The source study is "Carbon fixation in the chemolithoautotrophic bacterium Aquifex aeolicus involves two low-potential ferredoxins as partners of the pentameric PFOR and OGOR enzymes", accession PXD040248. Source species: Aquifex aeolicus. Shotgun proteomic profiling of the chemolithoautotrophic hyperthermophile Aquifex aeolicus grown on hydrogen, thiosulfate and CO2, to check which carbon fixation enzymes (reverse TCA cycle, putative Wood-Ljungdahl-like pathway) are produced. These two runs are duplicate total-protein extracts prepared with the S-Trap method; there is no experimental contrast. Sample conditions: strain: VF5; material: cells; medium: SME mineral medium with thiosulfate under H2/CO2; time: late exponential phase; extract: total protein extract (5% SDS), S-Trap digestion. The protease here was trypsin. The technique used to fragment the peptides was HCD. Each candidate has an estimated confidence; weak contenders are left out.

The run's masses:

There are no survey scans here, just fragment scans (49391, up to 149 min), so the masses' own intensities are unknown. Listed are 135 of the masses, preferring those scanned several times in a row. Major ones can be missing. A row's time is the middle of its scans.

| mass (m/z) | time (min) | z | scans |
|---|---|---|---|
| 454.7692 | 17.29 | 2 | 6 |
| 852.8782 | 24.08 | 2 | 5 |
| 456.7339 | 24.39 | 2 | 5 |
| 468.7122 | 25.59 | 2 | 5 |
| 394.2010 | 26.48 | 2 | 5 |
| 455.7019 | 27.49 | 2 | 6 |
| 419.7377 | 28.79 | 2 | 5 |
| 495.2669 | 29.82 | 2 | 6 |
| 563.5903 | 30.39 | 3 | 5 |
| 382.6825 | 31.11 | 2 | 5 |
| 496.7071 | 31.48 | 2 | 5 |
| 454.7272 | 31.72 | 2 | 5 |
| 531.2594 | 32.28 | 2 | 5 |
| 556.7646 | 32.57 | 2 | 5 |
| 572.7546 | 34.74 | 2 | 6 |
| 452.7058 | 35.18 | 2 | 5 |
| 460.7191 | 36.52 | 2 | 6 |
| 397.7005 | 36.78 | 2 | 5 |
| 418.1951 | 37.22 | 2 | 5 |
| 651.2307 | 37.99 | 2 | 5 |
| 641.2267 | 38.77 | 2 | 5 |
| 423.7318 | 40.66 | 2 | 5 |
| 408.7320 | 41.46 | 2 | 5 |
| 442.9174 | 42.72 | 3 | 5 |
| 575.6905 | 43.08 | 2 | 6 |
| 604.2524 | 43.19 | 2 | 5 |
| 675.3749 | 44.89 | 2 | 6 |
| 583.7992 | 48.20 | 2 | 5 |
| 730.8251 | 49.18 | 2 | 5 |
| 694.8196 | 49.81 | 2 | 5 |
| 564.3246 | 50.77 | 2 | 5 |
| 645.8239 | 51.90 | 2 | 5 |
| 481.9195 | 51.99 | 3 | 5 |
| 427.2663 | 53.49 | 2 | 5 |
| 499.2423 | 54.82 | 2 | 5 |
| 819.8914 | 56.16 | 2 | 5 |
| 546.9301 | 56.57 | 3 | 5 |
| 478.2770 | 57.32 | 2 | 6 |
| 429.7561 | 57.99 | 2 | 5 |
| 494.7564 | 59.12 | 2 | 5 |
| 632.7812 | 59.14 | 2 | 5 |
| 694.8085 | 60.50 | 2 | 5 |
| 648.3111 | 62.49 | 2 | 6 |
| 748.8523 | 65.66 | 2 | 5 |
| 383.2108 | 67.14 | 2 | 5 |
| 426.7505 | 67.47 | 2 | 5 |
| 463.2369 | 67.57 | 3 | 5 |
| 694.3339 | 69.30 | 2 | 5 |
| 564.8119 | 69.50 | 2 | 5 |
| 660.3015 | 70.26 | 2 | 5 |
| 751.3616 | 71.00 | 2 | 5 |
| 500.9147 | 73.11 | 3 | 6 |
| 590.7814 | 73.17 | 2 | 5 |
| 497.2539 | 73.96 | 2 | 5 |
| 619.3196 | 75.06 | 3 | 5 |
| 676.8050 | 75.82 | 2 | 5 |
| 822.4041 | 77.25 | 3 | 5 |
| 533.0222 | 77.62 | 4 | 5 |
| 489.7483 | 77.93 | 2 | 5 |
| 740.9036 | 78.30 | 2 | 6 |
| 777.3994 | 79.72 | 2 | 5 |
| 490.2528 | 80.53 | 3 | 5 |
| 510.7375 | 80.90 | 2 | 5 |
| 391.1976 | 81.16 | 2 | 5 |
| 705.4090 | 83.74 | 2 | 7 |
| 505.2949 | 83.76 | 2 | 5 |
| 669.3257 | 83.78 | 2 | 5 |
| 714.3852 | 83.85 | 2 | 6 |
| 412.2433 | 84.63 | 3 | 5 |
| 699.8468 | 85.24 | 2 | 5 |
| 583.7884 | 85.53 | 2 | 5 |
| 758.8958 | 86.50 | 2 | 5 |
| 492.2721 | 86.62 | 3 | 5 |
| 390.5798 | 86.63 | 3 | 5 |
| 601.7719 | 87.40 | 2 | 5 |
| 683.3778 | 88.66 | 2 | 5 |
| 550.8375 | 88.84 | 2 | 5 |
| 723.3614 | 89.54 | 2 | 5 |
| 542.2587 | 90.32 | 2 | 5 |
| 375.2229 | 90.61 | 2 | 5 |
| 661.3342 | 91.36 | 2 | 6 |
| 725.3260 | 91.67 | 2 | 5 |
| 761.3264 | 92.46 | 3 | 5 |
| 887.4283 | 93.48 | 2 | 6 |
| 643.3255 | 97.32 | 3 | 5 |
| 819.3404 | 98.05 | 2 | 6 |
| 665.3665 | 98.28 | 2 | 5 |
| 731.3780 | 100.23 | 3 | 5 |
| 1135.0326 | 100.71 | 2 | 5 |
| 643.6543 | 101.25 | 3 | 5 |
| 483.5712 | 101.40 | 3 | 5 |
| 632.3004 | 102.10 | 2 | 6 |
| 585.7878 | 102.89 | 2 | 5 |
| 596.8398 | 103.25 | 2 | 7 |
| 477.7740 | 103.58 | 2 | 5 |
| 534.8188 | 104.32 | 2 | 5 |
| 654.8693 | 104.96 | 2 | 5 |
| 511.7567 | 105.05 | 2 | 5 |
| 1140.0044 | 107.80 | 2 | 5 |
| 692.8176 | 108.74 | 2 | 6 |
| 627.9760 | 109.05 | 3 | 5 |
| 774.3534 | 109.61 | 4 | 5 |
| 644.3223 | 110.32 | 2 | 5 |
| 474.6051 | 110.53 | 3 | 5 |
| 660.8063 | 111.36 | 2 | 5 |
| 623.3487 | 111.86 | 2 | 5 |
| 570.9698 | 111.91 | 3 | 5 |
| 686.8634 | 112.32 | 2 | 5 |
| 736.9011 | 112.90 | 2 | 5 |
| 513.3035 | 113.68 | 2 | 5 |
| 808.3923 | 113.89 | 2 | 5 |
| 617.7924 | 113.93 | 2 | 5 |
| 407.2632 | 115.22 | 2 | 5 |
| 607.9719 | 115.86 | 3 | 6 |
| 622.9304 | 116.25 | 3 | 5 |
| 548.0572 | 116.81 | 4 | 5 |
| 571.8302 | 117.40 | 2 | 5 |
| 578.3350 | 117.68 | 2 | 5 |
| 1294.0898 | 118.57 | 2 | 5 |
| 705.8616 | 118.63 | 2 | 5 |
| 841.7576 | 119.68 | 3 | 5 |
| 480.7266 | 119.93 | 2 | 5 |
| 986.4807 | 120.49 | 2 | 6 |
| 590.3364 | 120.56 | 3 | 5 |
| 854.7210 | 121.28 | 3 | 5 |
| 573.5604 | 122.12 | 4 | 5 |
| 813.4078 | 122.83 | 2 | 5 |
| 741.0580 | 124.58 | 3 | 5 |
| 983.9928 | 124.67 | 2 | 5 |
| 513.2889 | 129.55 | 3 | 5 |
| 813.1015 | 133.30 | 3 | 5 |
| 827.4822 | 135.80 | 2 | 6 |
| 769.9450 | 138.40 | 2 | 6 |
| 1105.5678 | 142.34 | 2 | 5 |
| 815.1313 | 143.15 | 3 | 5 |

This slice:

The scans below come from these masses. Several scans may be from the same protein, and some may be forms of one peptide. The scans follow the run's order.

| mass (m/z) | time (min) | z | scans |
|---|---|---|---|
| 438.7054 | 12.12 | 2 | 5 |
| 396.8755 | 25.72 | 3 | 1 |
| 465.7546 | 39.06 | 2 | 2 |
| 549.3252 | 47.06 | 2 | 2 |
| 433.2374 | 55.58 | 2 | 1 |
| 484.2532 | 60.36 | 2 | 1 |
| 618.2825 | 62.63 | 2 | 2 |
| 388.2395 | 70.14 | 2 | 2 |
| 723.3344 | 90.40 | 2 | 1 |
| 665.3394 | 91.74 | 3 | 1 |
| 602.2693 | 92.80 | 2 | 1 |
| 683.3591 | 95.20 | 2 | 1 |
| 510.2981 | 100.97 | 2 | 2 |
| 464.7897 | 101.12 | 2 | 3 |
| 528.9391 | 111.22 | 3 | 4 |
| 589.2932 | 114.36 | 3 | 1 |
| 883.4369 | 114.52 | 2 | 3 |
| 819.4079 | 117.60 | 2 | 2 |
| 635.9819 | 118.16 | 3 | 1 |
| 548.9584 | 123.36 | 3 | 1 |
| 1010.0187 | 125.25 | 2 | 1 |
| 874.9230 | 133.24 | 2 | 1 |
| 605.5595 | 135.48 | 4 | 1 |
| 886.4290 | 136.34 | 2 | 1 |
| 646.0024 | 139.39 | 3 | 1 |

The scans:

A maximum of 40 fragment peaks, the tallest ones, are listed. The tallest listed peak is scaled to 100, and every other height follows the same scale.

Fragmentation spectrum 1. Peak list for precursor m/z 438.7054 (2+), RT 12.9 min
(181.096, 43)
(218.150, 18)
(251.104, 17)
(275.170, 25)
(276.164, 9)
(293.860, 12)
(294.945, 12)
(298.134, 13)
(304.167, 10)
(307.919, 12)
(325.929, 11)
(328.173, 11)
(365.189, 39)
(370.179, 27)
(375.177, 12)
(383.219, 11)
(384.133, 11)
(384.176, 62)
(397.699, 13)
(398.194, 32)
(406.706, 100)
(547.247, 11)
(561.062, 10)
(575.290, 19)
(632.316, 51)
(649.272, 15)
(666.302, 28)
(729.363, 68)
Possible sequences: not identified

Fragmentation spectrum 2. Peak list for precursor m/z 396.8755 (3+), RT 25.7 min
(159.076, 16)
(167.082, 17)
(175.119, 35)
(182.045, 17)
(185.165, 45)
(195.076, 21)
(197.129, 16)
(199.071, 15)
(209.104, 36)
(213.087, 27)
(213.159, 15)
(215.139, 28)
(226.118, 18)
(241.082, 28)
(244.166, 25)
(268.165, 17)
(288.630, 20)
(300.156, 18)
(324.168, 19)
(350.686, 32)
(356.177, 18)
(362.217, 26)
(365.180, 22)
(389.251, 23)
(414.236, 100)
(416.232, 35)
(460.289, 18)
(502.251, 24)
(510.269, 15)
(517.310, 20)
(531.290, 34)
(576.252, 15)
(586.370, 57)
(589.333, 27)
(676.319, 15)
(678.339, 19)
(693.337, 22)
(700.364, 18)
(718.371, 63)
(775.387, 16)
Possible sequences: {"EEVIEEANKK": "99%"}
Peak assignments: 241.082 (b2-H2O) | 350.686 (y6-H2O++) | 389.251 (y3) | 416.232 (y7++) | 460.289 (y4) | 589.333 (y5) | 700.364 (y6-H2O) | 718.371 (y6)

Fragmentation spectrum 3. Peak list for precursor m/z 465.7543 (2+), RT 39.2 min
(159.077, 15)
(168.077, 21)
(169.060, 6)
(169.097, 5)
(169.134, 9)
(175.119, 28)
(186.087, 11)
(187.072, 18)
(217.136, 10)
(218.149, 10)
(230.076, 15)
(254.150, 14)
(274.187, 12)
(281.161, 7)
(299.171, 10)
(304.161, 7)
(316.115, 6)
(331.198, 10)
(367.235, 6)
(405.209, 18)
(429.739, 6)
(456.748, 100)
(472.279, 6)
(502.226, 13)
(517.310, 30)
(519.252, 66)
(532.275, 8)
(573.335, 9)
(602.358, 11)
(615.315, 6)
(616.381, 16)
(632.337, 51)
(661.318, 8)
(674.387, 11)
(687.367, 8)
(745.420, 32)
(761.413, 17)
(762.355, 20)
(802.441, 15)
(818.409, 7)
Possible sequences: {"QGIINTER": "99%"}
Peak assignments: 168.077 (b2-H2O) | 169.060 (b2-NH3) | 175.119 (y1) | 186.087 (b2) | 281.161 (b3-H2O) | 299.171 (b3) | 304.161 (y2) | 405.209 (y3) | 456.748 (precursor-H2O++) | 502.226 (y4-NH3) | 519.252 (y4) | 615.315 (y5-NH3) | 632.337 (y5) | 745.420 (y6) | 802.441 (y7)

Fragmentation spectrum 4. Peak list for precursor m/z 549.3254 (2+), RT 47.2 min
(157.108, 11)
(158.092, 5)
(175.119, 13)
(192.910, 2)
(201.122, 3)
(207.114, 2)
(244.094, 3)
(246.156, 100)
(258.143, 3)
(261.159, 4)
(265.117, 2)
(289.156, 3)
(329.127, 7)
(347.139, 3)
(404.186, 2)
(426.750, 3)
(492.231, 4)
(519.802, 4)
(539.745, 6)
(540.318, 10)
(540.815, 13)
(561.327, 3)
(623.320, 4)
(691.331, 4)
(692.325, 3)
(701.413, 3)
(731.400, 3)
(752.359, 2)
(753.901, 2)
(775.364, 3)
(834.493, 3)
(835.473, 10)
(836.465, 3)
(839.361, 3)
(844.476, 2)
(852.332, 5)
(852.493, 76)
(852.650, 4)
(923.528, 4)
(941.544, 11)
Possible sequences: {"RPLLVGTDAR": "99%"}
Peak assignments: 157.108 (y1-H2O) | 158.092 (y1-NH3) | 175.119 (y1) | 246.156 (y2) | 258.143 (int VGT) | 426.750 (b8++) | 540.318 (precursor-H2O++) | 540.815 (precursor-NH3++) | 731.400 (y7) | 835.473 (b8-NH3) | 852.493 (b8) | 923.528 (b9) | 941.544 (y9)

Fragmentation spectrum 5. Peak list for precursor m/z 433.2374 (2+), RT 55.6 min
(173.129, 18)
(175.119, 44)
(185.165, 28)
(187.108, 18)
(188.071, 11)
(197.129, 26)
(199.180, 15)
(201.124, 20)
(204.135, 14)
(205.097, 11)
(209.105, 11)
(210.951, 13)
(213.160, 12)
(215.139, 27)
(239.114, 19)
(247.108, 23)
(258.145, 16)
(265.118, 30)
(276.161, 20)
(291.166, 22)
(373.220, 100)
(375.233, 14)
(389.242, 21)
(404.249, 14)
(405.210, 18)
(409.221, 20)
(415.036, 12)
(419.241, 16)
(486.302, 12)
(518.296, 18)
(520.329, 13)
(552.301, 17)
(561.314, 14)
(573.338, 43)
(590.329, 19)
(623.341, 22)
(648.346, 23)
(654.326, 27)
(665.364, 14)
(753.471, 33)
Possible sequences: no peptide assigned

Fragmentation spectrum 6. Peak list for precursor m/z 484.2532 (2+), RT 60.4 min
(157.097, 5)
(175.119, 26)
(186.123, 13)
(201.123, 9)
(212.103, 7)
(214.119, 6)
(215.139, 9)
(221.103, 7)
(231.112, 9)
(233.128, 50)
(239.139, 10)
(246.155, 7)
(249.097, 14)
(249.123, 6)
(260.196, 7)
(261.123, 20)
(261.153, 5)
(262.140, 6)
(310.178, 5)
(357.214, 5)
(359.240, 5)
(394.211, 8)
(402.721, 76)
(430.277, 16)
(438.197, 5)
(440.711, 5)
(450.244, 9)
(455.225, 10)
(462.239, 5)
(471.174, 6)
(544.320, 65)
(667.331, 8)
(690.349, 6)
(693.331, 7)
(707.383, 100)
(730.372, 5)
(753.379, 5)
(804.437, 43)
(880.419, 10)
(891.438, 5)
Possible sequences: {"YPYNAAIR": "99%"}
Peak assignments: 175.119 (y1) | 233.128 (a2) | 261.123 (b2) | 359.240 (y3) | 394.211 (y7-NH3++) | 402.721 (y7++) | 430.277 (y4) | 544.320 (y5) | 707.383 (y6) | 804.437 (y7)

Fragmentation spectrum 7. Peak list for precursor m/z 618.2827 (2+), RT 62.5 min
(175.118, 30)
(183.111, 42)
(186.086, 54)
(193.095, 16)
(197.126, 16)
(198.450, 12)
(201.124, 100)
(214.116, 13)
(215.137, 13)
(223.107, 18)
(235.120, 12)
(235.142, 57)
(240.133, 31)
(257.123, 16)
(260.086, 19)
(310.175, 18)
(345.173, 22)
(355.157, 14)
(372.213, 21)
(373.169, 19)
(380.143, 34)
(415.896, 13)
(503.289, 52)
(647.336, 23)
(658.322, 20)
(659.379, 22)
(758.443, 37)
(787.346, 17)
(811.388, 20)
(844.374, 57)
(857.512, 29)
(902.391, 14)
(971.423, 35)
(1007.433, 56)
Possible sequences: {"EVYGENAYYK": "99%"}
Peak assignments: 201.124 (a2) | 310.175 (y2) | 658.322 (y5) | 787.346 (y6) | 844.374 (y7) | 1007.433 (y8)

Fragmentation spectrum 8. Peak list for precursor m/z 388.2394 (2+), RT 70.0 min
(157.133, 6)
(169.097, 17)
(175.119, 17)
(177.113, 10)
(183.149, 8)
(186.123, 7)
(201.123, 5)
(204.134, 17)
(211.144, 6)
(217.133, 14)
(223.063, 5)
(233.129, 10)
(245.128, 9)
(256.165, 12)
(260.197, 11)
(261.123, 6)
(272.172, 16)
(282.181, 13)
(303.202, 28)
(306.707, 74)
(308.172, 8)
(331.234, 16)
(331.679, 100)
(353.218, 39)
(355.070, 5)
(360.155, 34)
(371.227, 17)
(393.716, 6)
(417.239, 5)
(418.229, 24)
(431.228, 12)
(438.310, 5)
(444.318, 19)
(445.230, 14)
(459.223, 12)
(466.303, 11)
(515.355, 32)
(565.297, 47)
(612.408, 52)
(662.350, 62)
Possible sequences: {"YPAIAIK": "99%"}
Peak assignments: 233.129 (a2) | 256.165 (int AIA) | 260.197 (y2) | 261.123 (b2) | 282.181 (int PAI) | 306.707 (y6++) | 331.234 (y3) | 353.218 (int PAIA) | 444.318 (y4) | 466.303 (int PAIAI) | 515.355 (y5) | 612.408 (y6)

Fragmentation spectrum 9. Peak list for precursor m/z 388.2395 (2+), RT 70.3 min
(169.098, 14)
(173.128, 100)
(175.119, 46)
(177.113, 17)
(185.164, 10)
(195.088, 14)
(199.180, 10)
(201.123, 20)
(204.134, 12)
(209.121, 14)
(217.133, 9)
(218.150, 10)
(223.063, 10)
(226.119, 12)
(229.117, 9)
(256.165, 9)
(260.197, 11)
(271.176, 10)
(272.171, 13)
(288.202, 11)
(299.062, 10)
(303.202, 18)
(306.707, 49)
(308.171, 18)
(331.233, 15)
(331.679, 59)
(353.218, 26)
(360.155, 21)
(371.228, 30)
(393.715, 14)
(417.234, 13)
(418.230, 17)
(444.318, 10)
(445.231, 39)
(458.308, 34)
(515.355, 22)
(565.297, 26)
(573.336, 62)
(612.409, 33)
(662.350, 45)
The same precursor as scan 8 and at about the same time. Recurring here: scan 8's y2, y3, y4, y5, y6 and y6++.
Possible sequences: {"YPAIAIK": "99%"}
Peak assignments: 260.197 (y2) | 306.707 (y6++) | 331.233 (y3) | 444.318 (y4) | 515.355 (y5) | 612.409 (y6)

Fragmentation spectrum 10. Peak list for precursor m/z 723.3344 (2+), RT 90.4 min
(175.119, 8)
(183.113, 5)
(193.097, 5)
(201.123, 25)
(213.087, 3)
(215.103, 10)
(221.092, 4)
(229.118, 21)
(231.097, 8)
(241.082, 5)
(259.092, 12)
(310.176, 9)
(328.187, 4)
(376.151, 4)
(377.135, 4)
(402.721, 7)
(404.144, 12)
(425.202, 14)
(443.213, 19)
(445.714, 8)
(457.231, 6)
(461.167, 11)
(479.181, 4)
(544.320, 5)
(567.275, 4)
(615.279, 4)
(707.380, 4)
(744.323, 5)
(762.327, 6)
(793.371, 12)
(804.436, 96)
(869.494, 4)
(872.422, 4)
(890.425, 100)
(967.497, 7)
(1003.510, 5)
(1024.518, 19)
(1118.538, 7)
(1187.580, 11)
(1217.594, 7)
Compared with scan 6, this peptide measures about 478.16 Da heavier. The peaks in common include that scan's y1, y5, y6, y7 and y7++.
Possible sequences: {"EEYGYPYNAAIR": "90%"}
Peak assignments: 175.119 (y1) | 193.097 (int YG-CO) | 221.092 (int YG) | 231.097 (a2) | 241.082 (b2-H2O) | 259.092 (b2) | 402.721 (y7++) | 404.144 (b3-H2O) | 461.167 (b4-H2O) | 479.181 (b4) | 544.320 (y5) | 707.380 (y6) | 804.436 (y7) | 967.497 (y8) | 1024.518 (y9) | 1187.580 (y10)

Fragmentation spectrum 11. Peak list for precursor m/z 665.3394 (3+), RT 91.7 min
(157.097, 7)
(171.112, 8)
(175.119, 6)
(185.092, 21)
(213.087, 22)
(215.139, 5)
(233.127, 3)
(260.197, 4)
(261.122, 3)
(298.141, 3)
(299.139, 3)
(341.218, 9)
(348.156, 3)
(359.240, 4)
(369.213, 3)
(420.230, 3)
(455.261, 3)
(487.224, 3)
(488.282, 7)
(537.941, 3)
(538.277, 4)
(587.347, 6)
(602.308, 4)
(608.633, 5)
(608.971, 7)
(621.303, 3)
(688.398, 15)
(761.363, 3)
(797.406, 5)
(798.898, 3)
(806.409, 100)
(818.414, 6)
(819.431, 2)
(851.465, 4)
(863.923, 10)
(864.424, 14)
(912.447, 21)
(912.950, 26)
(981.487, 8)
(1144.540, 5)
Possible sequences: {"VAPDPYRDQTYTVEAIR": "99%"}
Peak assignments: 171.112 (b2) | 175.119 (y1) | 185.092 (int PD-CO) | 213.087 (int PD) | 233.127 (int PY-CO) | 261.122 (int PY) | 359.240 (y3) | 488.282 (y4) | 587.347 (y5) | 608.633 (y15+++) | 608.971 (y15+++ iso1) | 688.398 (y6) | 797.406 (y13-H2O++) | 806.409 (y13++) | 851.465 (y7) | 863.923 (y14++) | 864.424 (y14++ iso1) | 912.447 (y15++) | 912.950 (y15++ iso1)

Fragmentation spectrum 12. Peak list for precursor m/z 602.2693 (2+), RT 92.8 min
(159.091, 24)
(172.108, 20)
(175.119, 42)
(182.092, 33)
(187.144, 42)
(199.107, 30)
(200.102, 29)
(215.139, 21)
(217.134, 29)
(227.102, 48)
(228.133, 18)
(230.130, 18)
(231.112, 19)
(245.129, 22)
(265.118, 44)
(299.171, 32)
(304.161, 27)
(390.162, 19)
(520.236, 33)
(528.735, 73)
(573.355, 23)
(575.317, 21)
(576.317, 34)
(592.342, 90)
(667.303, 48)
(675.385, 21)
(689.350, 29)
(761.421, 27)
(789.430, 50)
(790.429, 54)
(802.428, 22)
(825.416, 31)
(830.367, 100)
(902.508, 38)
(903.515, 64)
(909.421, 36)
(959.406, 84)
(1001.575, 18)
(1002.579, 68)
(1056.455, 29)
Possible sequences: {"FPEYFSEER": "99%"}
Peak assignments: 175.119 (y1) | 217.134 (a2) | 245.129 (b2) | 304.161 (y2) | 520.236 (y4) | 528.735 (y8++) | 667.303 (y5) | 830.367 (y6) | 959.406 (y7) | 1056.455 (y8)

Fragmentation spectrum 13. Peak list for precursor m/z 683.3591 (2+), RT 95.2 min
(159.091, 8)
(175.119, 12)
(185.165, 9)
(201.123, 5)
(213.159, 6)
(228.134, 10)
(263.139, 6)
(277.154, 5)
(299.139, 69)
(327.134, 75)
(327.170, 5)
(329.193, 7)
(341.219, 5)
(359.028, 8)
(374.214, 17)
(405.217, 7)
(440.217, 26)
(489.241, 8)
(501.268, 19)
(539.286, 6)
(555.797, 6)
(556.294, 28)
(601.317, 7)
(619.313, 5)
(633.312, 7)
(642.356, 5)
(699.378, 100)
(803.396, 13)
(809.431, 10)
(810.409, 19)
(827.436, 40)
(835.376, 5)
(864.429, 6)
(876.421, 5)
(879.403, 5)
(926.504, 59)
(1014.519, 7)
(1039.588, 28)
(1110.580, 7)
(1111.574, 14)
Possible sequences: {"YYIVQPIDAQR": "99%"}
Peak assignments: 175.119 (y1) | 185.165 (int IV-CO) | 213.159 (int IV) | 228.134 (int VQ) | 277.154 (int YI) | 299.139 (a2) | 327.134 (b2) | 341.219 (int IVQ) | 374.214 (y3) | 405.217 (y7-H2O++) | 440.217 (b3) | 489.241 (y4) | 539.286 (b4) | 699.378 (y6) | 809.431 (y7-H2O) | 810.409 (y7-NH3) | 827.436 (y7) | 926.504 (y8) | 1039.588 (y9)

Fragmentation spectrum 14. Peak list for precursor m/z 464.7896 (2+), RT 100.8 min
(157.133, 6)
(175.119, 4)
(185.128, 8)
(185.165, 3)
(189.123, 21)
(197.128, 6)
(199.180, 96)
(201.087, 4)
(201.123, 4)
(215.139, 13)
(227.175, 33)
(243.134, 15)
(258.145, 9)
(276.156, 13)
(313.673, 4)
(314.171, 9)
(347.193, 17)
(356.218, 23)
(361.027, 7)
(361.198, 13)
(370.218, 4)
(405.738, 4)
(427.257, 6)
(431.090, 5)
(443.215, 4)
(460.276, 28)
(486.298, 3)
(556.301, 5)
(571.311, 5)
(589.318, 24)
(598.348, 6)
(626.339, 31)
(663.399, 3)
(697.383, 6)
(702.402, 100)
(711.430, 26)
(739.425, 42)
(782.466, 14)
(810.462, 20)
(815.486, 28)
Possible sequences: {"LLLELAEK": "99%"}
Peak assignments: 157.133 (int LA-CO) | 185.128 (int LA) | 199.180 (a2) | 201.087 (int AE) | 215.139 (int LE-CO) | 227.175 (b2) | 243.134 (int LE) | 258.145 (y2-H2O) | 276.156 (y2) | 314.171 (int ELA) | 347.193 (y3) | 356.218 (int LLE) | 427.257 (int LELA) | 443.215 (int ELAE) | 460.276 (y4) | 571.311 (y5-H2O) | 589.318 (y5) | 702.402 (y6) | 782.466 (b7) | 815.486 (y7)

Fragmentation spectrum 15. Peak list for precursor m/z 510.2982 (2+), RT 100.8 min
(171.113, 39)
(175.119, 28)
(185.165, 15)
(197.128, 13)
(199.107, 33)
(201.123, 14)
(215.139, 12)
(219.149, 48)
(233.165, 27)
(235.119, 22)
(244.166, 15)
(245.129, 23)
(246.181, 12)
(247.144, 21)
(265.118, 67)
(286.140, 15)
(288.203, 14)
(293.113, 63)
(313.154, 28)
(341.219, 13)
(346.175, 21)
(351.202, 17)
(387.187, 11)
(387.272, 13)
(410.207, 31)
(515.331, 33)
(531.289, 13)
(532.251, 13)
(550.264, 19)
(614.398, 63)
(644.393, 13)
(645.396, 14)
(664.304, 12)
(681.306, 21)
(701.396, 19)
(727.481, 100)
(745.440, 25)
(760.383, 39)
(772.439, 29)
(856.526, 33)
Possible sequences: {"YEIVQLVR": "99%"}
Peak assignments: 175.119 (y1) | 265.118 (a2) | 293.113 (b2) | 341.219 (int IVQ) | 387.272 (y3) | 515.331 (y4) | 614.398 (y5) | 727.481 (y6) | 856.526 (y7)

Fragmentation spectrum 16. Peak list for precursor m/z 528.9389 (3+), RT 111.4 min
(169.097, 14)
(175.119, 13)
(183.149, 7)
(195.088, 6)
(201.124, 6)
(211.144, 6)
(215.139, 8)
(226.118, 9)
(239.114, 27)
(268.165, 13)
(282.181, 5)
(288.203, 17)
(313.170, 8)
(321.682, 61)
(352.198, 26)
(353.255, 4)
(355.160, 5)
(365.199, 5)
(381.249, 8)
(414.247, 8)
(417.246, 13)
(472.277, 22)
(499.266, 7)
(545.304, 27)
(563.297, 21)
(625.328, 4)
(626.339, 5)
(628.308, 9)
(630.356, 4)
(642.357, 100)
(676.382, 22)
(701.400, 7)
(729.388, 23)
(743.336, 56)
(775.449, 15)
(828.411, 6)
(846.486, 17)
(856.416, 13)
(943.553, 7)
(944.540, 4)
Possible sequences: {"THLFEDLSPQELR": "99%"}
Peak assignments: 175.119 (y1) | 201.124 (int LS) | 226.118 (int PQ) | 239.114 (b2) | 288.203 (y2) | 313.170 (y5-NH3++) | 321.682 (y5++) | 352.198 (b3) | 355.160 (int PQE) | 365.199 (y6++) | 417.246 (y3) | 499.266 (b4) | 545.304 (y4) | 625.328 (y5-NH3) | 628.308 (b5) | 642.357 (y5) | 729.388 (y6) | 743.336 (b6) | 856.416 (b7)

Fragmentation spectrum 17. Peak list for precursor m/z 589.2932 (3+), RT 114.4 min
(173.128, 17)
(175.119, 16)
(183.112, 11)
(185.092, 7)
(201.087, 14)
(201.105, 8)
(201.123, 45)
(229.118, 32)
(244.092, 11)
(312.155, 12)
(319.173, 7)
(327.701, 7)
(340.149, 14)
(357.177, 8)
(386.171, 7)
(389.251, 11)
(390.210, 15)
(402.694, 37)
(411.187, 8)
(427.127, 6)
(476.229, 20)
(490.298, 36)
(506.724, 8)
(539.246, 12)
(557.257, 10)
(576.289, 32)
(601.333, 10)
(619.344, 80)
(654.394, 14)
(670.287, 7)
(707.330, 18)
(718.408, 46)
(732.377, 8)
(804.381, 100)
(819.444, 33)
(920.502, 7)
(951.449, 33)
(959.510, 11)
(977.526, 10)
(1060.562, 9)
Possible sequences: {"QDIAEMTGTTVETTIR": "99%"}
Peak assignments: 173.128 (int TV-CO) | 175.119 (y1) | 183.112 (int TV-H2O) | 201.087 (int AE) | 201.123 (int TV) | 229.118 (int DI) | 244.092 (b2) | 340.149 (b3-NH3) | 357.177 (b3) | 389.251 (y3) | 411.187 (b4-NH3) | 490.298 (y4) | 539.246 (b5-H2O) | 557.257 (b5) | 601.333 (y5-H2O) | 619.344 (y5) | 670.287 (b6-H2O) | 718.408 (y6) | 920.502 (y8) | 959.510 (y9-H2O) | 977.526 (y9) | 1060.562 (y10-H2O)

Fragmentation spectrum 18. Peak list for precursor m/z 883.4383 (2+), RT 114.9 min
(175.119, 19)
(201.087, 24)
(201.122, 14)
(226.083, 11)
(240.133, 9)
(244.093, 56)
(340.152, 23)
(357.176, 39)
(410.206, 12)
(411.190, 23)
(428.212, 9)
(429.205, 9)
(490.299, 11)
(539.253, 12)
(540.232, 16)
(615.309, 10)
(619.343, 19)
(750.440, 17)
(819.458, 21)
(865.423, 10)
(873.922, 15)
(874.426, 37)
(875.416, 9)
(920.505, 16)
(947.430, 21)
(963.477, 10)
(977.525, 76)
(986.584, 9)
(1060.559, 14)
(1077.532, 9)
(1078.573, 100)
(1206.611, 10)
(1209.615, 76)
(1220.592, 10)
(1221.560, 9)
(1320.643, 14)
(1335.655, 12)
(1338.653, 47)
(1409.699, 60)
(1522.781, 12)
Same neutral mass as scan 17, at another charge. Recurring here: scan 17's b2, b3, y1, y4, y5, y8 and y9.
Possible sequences: {"QDIAEMTGTTVETTIR": "99%"}
Peak assignments: 175.119 (y1) | 201.087 (int AE) | 201.122 (int TV) | 226.083 (b2-H2O) | 244.093 (b2) | 340.152 (b3-NH3) | 357.176 (b3) | 410.206 (b4-H2O) | 411.190 (b4-NH3) | 428.212 (b4) | 490.299 (y4) | 540.232 (b5-NH3) | 619.343 (y5) | 819.458 (y7) | 874.426 (precursor-H2O++) | 920.505 (y8) | 977.525 (y9) | 1060.559 (y10-H2O) | 1078.573 (y10) | 1209.615 (y11) | 1320.643 (y12-H2O) | 1338.653 (y12) | 1409.699 (y13) | 1522.781 (y14)

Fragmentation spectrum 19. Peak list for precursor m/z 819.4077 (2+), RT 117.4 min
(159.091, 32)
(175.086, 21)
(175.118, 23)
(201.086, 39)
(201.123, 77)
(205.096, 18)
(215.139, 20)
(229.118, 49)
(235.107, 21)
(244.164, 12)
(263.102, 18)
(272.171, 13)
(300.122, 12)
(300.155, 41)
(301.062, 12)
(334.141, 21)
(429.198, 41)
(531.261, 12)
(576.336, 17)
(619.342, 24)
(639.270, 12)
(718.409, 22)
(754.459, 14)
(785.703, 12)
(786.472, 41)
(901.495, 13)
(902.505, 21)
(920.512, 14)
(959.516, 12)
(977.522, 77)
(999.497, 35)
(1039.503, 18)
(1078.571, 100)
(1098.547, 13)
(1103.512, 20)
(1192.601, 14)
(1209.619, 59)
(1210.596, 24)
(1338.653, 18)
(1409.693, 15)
Against scan 17, the neutral mass is about 128.06 Da lighter. Recurring here: scan 17's y1, y5, y6, y8 and y9. Shifted by that mass: scan 17's b3 to 229.118 (b2 here), b5 to 429.198 (b4 here).
Possible sequences: {"DIAEMTGTTVETTIR": "99%"}
Peak assignments: 175.118 (y1) | 201.086 (int AE) | 201.123 (a2) | 215.139 (int TI) | 229.118 (b2) | 300.155 (b3) | 429.198 (b4) | 619.342 (y5) | 718.409 (y6) | 902.505 (y8-H2O) | 920.512 (y8) | 959.516 (y9-H2O) | 977.522 (y9) | 1078.571 (y10) | 1192.601 (y11-NH3) | 1209.619 (y11) | 1338.653 (y12) | 1409.693 (y13)

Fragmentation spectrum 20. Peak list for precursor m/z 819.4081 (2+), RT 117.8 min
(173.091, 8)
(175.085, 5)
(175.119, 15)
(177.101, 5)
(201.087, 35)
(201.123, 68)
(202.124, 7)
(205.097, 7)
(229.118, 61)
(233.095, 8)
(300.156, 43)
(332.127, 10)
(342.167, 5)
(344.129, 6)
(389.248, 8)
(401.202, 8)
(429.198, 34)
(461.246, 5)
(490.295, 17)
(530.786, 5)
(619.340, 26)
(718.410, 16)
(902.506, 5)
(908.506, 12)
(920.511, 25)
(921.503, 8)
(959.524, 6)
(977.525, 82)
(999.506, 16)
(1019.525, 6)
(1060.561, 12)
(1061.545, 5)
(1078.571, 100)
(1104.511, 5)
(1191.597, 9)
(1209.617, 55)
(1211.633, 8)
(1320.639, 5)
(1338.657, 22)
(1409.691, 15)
The same precursor as scan 19 and at about the same time. Recurring here: scan 19's y5, y6, y8, y9, y10, y11, y12 and y13.
Possible sequences: {"DIAEMTGTTVETTIR": "99%"}
Peak assignments: 173.091 (int AE-CO) | 175.119 (y1) | 201.087 (int AE) | 201.123 (a2) | 202.124 (a2 iso1) | 229.118 (b2) | 233.095 (int MT) | 300.156 (b3) | 332.127 (int AEM) | 389.248 (y3) | 401.202 (a4) | 429.198 (b4) | 490.295 (y4) | 530.786 (y10-H2O++) | 619.340 (y5) | 718.410 (y6) | 920.511 (y8) | 977.525 (y9) | 1060.561 (y10-H2O) | 1061.545 (y10-NH3) | 1078.571 (y10) | 1191.597 (y11-H2O) | 1209.617 (y11) | 1320.639 (y12-H2O) | 1338.657 (y12) | 1409.691 (y13)

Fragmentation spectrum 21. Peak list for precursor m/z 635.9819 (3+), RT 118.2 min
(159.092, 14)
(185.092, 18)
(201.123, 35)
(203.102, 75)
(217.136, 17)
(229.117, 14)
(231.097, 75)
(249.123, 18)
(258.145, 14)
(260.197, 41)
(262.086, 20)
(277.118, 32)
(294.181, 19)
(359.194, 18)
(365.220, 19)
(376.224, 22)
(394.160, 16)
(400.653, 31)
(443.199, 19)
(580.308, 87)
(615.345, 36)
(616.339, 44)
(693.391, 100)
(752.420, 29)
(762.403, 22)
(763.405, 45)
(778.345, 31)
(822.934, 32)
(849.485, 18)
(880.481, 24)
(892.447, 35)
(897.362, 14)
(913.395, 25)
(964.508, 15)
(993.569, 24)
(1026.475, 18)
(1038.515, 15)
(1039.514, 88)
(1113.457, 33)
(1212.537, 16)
Possible sequences: {"AFSHTAYYDGVISQAFK at M+1": "90%"}
Peak assignments: 294.181 (y2) | 365.220 (y3) | 443.199 (b4) | 580.308 (y5) | 693.391 (y6) | 778.345 (b7) | 849.485 (y8) | 964.508 (y9) | 1113.457 (b10) | 1212.537 (b11)

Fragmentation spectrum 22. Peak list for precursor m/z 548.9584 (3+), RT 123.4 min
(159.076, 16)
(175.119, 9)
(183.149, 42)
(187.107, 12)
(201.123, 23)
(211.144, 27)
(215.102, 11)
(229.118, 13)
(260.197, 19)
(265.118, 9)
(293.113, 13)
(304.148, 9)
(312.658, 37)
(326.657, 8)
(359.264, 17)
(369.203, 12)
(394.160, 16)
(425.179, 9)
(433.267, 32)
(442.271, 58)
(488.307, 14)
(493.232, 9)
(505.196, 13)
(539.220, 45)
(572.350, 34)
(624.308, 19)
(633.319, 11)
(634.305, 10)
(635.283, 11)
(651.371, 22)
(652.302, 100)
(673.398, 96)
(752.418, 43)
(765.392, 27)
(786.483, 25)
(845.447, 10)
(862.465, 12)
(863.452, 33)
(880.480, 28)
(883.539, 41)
Possible sequences: {"DATHNLLQTYEVLK": "99%"}
Peak assignments: 159.076 (a2) | 201.123 (int EV-CO) | 229.118 (int EV) | 260.197 (y2) | 265.118 (int TY) | 293.113 (int YE) | 326.657 (b6++) | 359.264 (y3) | 394.160 (int TYE) | 425.179 (b4) | 488.307 (y4) | 493.232 (int TYEV) | 539.220 (b5) | 624.308 (a6) | 635.283 (b6-NH3) | 651.371 (y5) | 652.302 (b6) | 752.418 (y6) | 765.392 (b7) | 862.465 (y7-H2O) | 863.452 (y7-NH3) | 880.480 (y7)

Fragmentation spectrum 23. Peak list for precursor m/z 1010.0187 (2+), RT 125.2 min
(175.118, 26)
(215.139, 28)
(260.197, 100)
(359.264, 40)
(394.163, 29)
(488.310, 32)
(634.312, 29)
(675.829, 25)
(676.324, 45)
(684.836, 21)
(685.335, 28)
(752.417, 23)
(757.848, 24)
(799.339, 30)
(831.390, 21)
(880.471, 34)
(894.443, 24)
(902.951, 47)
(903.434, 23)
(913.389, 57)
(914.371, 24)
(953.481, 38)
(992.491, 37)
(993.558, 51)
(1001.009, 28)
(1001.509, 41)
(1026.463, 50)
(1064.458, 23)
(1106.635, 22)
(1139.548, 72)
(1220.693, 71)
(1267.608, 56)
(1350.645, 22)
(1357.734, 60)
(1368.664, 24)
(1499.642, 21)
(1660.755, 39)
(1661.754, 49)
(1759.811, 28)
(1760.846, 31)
Relative to scan 22, the neutral mass is about 374.17 Da heavier. Shared peaks include that scan's y2, y3, y4, y6 and y7. Moved by the same mass: that scan's b4 to 799.339 (b7 here), b5 to 913.389 (b8 here), b6 to 1026.463 (b9 here), b7 to 1139.548 (b10 here).
Possible sequences: {"LTC[+57.0215]DATHNLLQTYEVLK": "99%"}
Peak assignments: 215.139 (b2) | 260.197 (y2) | 359.264 (y3) | 394.163 (int TYE) | 488.310 (y4) | 634.312 (b11++) | 675.829 (b12-H2O++) | 676.324 (b12-NH3++) | 684.836 (b12++) | 685.335 (b12++ iso1) | 752.417 (y6) | 757.848 (b13-NH3++) | 799.339 (b7) | 880.471 (y7) | 894.443 (y15-NH3++) | 902.951 (y15++) | 913.389 (b8) | 953.481 (y16++) | 993.558 (y8) | 1001.009 (precursor-H2O++) | 1001.509 (precursor-NH3++) | 1026.463 (b9) | 1106.635 (y9) | 1139.548 (b10) | 1220.693 (y10) | 1267.608 (b11) | 1350.645 (b12-H2O) | 1357.734 (y11) | 1368.664 (b12) | 1660.755 (b14) | 1661.754 (b14 iso1) | 1759.811 (b15)

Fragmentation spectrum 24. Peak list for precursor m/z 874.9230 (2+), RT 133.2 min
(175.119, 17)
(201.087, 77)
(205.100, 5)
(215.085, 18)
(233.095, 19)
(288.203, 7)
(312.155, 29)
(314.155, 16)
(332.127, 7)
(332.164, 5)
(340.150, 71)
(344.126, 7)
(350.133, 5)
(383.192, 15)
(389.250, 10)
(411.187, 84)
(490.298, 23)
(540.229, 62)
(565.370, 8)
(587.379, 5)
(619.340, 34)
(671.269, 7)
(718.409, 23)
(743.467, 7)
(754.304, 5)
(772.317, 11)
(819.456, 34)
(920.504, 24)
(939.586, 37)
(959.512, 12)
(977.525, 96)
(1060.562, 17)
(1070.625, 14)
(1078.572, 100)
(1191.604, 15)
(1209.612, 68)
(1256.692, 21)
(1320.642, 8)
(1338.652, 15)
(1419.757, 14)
Compared with scan 17, the neutral mass is about 17.03 Da lighter. Shared peaks include scan 17's y1, y3, y4, y5, y6, y8 and y9. Shifted by that mass: that scan's b3 to 340.150, b5 to 540.229.
Possible sequences: {"[-17.0265]-QDIAEMTGTTVETTIR": "99%"}
Peak assignments: 175.119 (y1) | 201.087 (int AE) | 205.100 (int MT-CO) | 215.085 (int MT-H2O) | 233.095 (int MT) | 288.203 (y2) | 312.155 (a3) | 332.127 (int AEM) | 340.150 (b3) | 383.192 (a4) | 389.250 (y3) | 411.187 (b4) | 490.298 (y4) | 540.229 (b5) | 619.340 (y5) | 671.269 (b6) | 718.409 (y6) | 754.304 (b7-H2O) | 772.317 (b7) | 819.456 (y7) | 920.504 (y8) | 959.512 (y9-H2O) | 977.525 (y9) | 1060.562 (y10-H2O) | 1078.572 (y10) | 1191.604 (y11-H2O) | 1209.612 (y11) | 1320.642 (y12-H2O) | 1338.652 (y12)

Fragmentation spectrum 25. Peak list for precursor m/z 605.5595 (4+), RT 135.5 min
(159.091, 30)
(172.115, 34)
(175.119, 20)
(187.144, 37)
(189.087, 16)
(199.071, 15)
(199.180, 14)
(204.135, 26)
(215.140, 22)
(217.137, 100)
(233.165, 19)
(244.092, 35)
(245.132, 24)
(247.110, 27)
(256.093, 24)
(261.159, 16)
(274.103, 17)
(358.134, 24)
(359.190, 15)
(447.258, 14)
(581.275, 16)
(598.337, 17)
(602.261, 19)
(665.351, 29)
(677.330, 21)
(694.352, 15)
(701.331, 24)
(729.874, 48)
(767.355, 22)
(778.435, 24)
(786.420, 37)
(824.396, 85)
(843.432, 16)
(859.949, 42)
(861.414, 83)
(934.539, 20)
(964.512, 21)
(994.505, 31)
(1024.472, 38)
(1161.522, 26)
Possible sequences: {"MINENVFIALLHYPAMDKDGK": "99%"}
Peak assignments: 204.135 (y2) | 217.137 (a2) | 233.165 (int FI-CO) | 244.092 (int NE) | 245.132 (b2) | 261.159 (int FI) | 358.134 (int NEN) | 447.258 (y4) | 581.275 (y10++) | 602.261 (b5) | 694.352 (y12++) | 701.331 (b6) | 729.874 (y13++) | 786.420 (y14++) | 859.949 (y15++) | 861.414 (y8) | 1024.472 (y9) | 1161.522 (y10)

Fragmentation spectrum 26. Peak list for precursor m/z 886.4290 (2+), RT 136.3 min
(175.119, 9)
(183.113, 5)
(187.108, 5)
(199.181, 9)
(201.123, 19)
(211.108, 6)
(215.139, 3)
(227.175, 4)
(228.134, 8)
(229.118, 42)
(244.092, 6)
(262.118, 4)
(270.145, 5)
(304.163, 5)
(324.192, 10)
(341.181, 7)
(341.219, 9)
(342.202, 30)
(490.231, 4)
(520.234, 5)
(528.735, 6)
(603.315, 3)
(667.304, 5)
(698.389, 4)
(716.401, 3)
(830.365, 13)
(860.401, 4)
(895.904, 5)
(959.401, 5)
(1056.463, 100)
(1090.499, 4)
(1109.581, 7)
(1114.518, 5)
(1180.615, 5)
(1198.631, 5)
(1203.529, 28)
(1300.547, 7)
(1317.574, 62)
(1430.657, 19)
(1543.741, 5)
Compared with scan 12, the neutral mass is about 568.32 Da heavier. The peaks in common include that scan's y1, y2, y4, y5, y6, y7, y8 and y8++.
Possible sequences: {"EVLINFPEYFSEER": "99%"}
Peak assignments: 175.119 (y1) | 199.181 (int LI-CO) | 201.123 (a2) | 211.108 (b2-H2O) | 227.175 (int LI) | 228.134 (int IN) | 229.118 (b2) | 262.118 (int NF) | 304.163 (y2) | 324.192 (b3-H2O) | 341.219 (int LIN) | 342.202 (b3) | 520.234 (y4) | 528.735 (y8++) | 667.304 (y5) | 698.389 (b6-H2O) | 716.401 (b6) | 830.365 (y6) | 959.401 (y7) | 1056.463 (y8) | 1203.529 (y9) | 1300.547 (y10-NH3) | 1317.574 (y10) | 1430.657 (y11) | 1543.741 (y12)

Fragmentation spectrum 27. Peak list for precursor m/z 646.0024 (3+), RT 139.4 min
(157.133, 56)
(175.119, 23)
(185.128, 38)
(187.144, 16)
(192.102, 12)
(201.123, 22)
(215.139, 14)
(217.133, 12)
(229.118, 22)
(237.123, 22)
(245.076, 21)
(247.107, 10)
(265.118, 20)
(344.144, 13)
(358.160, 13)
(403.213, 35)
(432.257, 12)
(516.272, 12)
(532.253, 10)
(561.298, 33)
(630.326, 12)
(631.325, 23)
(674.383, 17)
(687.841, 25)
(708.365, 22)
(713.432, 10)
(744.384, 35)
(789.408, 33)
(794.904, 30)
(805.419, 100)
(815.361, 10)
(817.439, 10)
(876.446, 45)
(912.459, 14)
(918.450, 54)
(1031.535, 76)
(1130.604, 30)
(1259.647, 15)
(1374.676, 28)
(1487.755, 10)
Possible sequences: {"LAYTLDEVIEDIEKER": "99%"}
Peak assignments: 157.133 (a2) | 175.119 (y1) | 185.128 (b2) | 187.144 (int TL-CO) | 201.123 (int LD-CO) | 215.139 (int TL) | 229.118 (int LD) | 237.123 (int YT-CO) | 245.076 (int DE) | 247.107 (int YT-H2O) | 265.118 (int YT) | 344.144 (int DEV) | 358.160 (int LDE) | 432.257 (y3) | 516.272 (y8++) | 561.298 (y4) | 630.326 (y10++) | 674.383 (y5) | 687.841 (y11++) | 744.384 (y12++) | 789.408 (y6) | 794.904 (y13++) | 876.446 (y14++) | 918.450 (y7) | 1031.535 (y8) | 1130.604 (y9) | 1259.647 (y10) | 1374.676 (y11) | 1487.755 (y12)

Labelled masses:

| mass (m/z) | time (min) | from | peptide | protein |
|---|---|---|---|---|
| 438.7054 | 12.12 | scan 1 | unknown | - |
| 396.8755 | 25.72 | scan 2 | EEVIEEANKK | bamD |
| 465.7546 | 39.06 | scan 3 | QGIINTER | fnr |
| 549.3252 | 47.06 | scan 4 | RPLLVGTDAR | aq_054 |
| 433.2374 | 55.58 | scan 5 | unknown | - |
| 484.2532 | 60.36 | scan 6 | YPYNAAIR | bamD |
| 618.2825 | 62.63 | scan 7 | EVYGENAYYK | bamD |
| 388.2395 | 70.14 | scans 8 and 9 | YPAIAIK | fnr |
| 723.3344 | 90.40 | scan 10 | EEYGYPYNAAIR | bamD |
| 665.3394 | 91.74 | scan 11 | VAPDPYRDQTYTVEAIR | bamD |
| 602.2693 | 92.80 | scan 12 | FPEYFSEER | bamD |
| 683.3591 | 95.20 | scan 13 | YYIVQPIDAQR | aq_054 |
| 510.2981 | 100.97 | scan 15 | YEIVQLVR | aq_054 |
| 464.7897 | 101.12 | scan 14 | LLLELAEK | fnr |
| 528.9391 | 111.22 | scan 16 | THLFEDLSPQELR | fnr |
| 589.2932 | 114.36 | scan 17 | QDIAEMTGTTVETTIR | fnr |
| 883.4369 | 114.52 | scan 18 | QDIAEMTGTTVETTIR | fnr |
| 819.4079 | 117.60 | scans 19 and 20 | DIAEMTGTTVETTIR | fnr |
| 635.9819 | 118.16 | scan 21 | AFSHTAYYDGVISQAFK at M+1 | purH |
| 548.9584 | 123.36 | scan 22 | DATHNLLQTYEVLK | fnr |
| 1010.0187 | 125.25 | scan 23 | LTC[+57.0215]DATHNLLQTYEVLK | fnr |
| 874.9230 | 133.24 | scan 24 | [-17.0265]-QDIAEMTGTTVETTIR | fnr |
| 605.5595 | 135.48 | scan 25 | MINENVFIALLHYPAMDKDGK | aq_054 |
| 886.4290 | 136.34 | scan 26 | EVLINFPEYFSEER | bamD |
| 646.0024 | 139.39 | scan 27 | LAYTLDEVIEDIEKER | aq_054 |

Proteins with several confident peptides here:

- Scans 2, 6, 7, 10, 11, 12 and 26: 7 peptides of Putative outer membrane protein assembly factor BamD (bamD, O67310). These scans cover residues 122-138, 157-166, 179-190, 193-206 and 286-295 of its 306 residues.
- Scans 3, 8, 9, 14, 16, 17, 18, 19, 20, 22, 23 and 24: 8 peptides of Transcriptional regulator (Crp/Fnr family) (fnr, O66781). These scans cover residues 23-35, 132-155, 169-176, 194-209 and 217-224 of its 240 residues.
- Scans 4, 13, 15, 25 and 27: 5 peptides of Uncharacterized protein aq_054 (aq_054, O66466). These scans cover residues 15-35, 61-71, 94-117 and 120-129 of its 205 residues.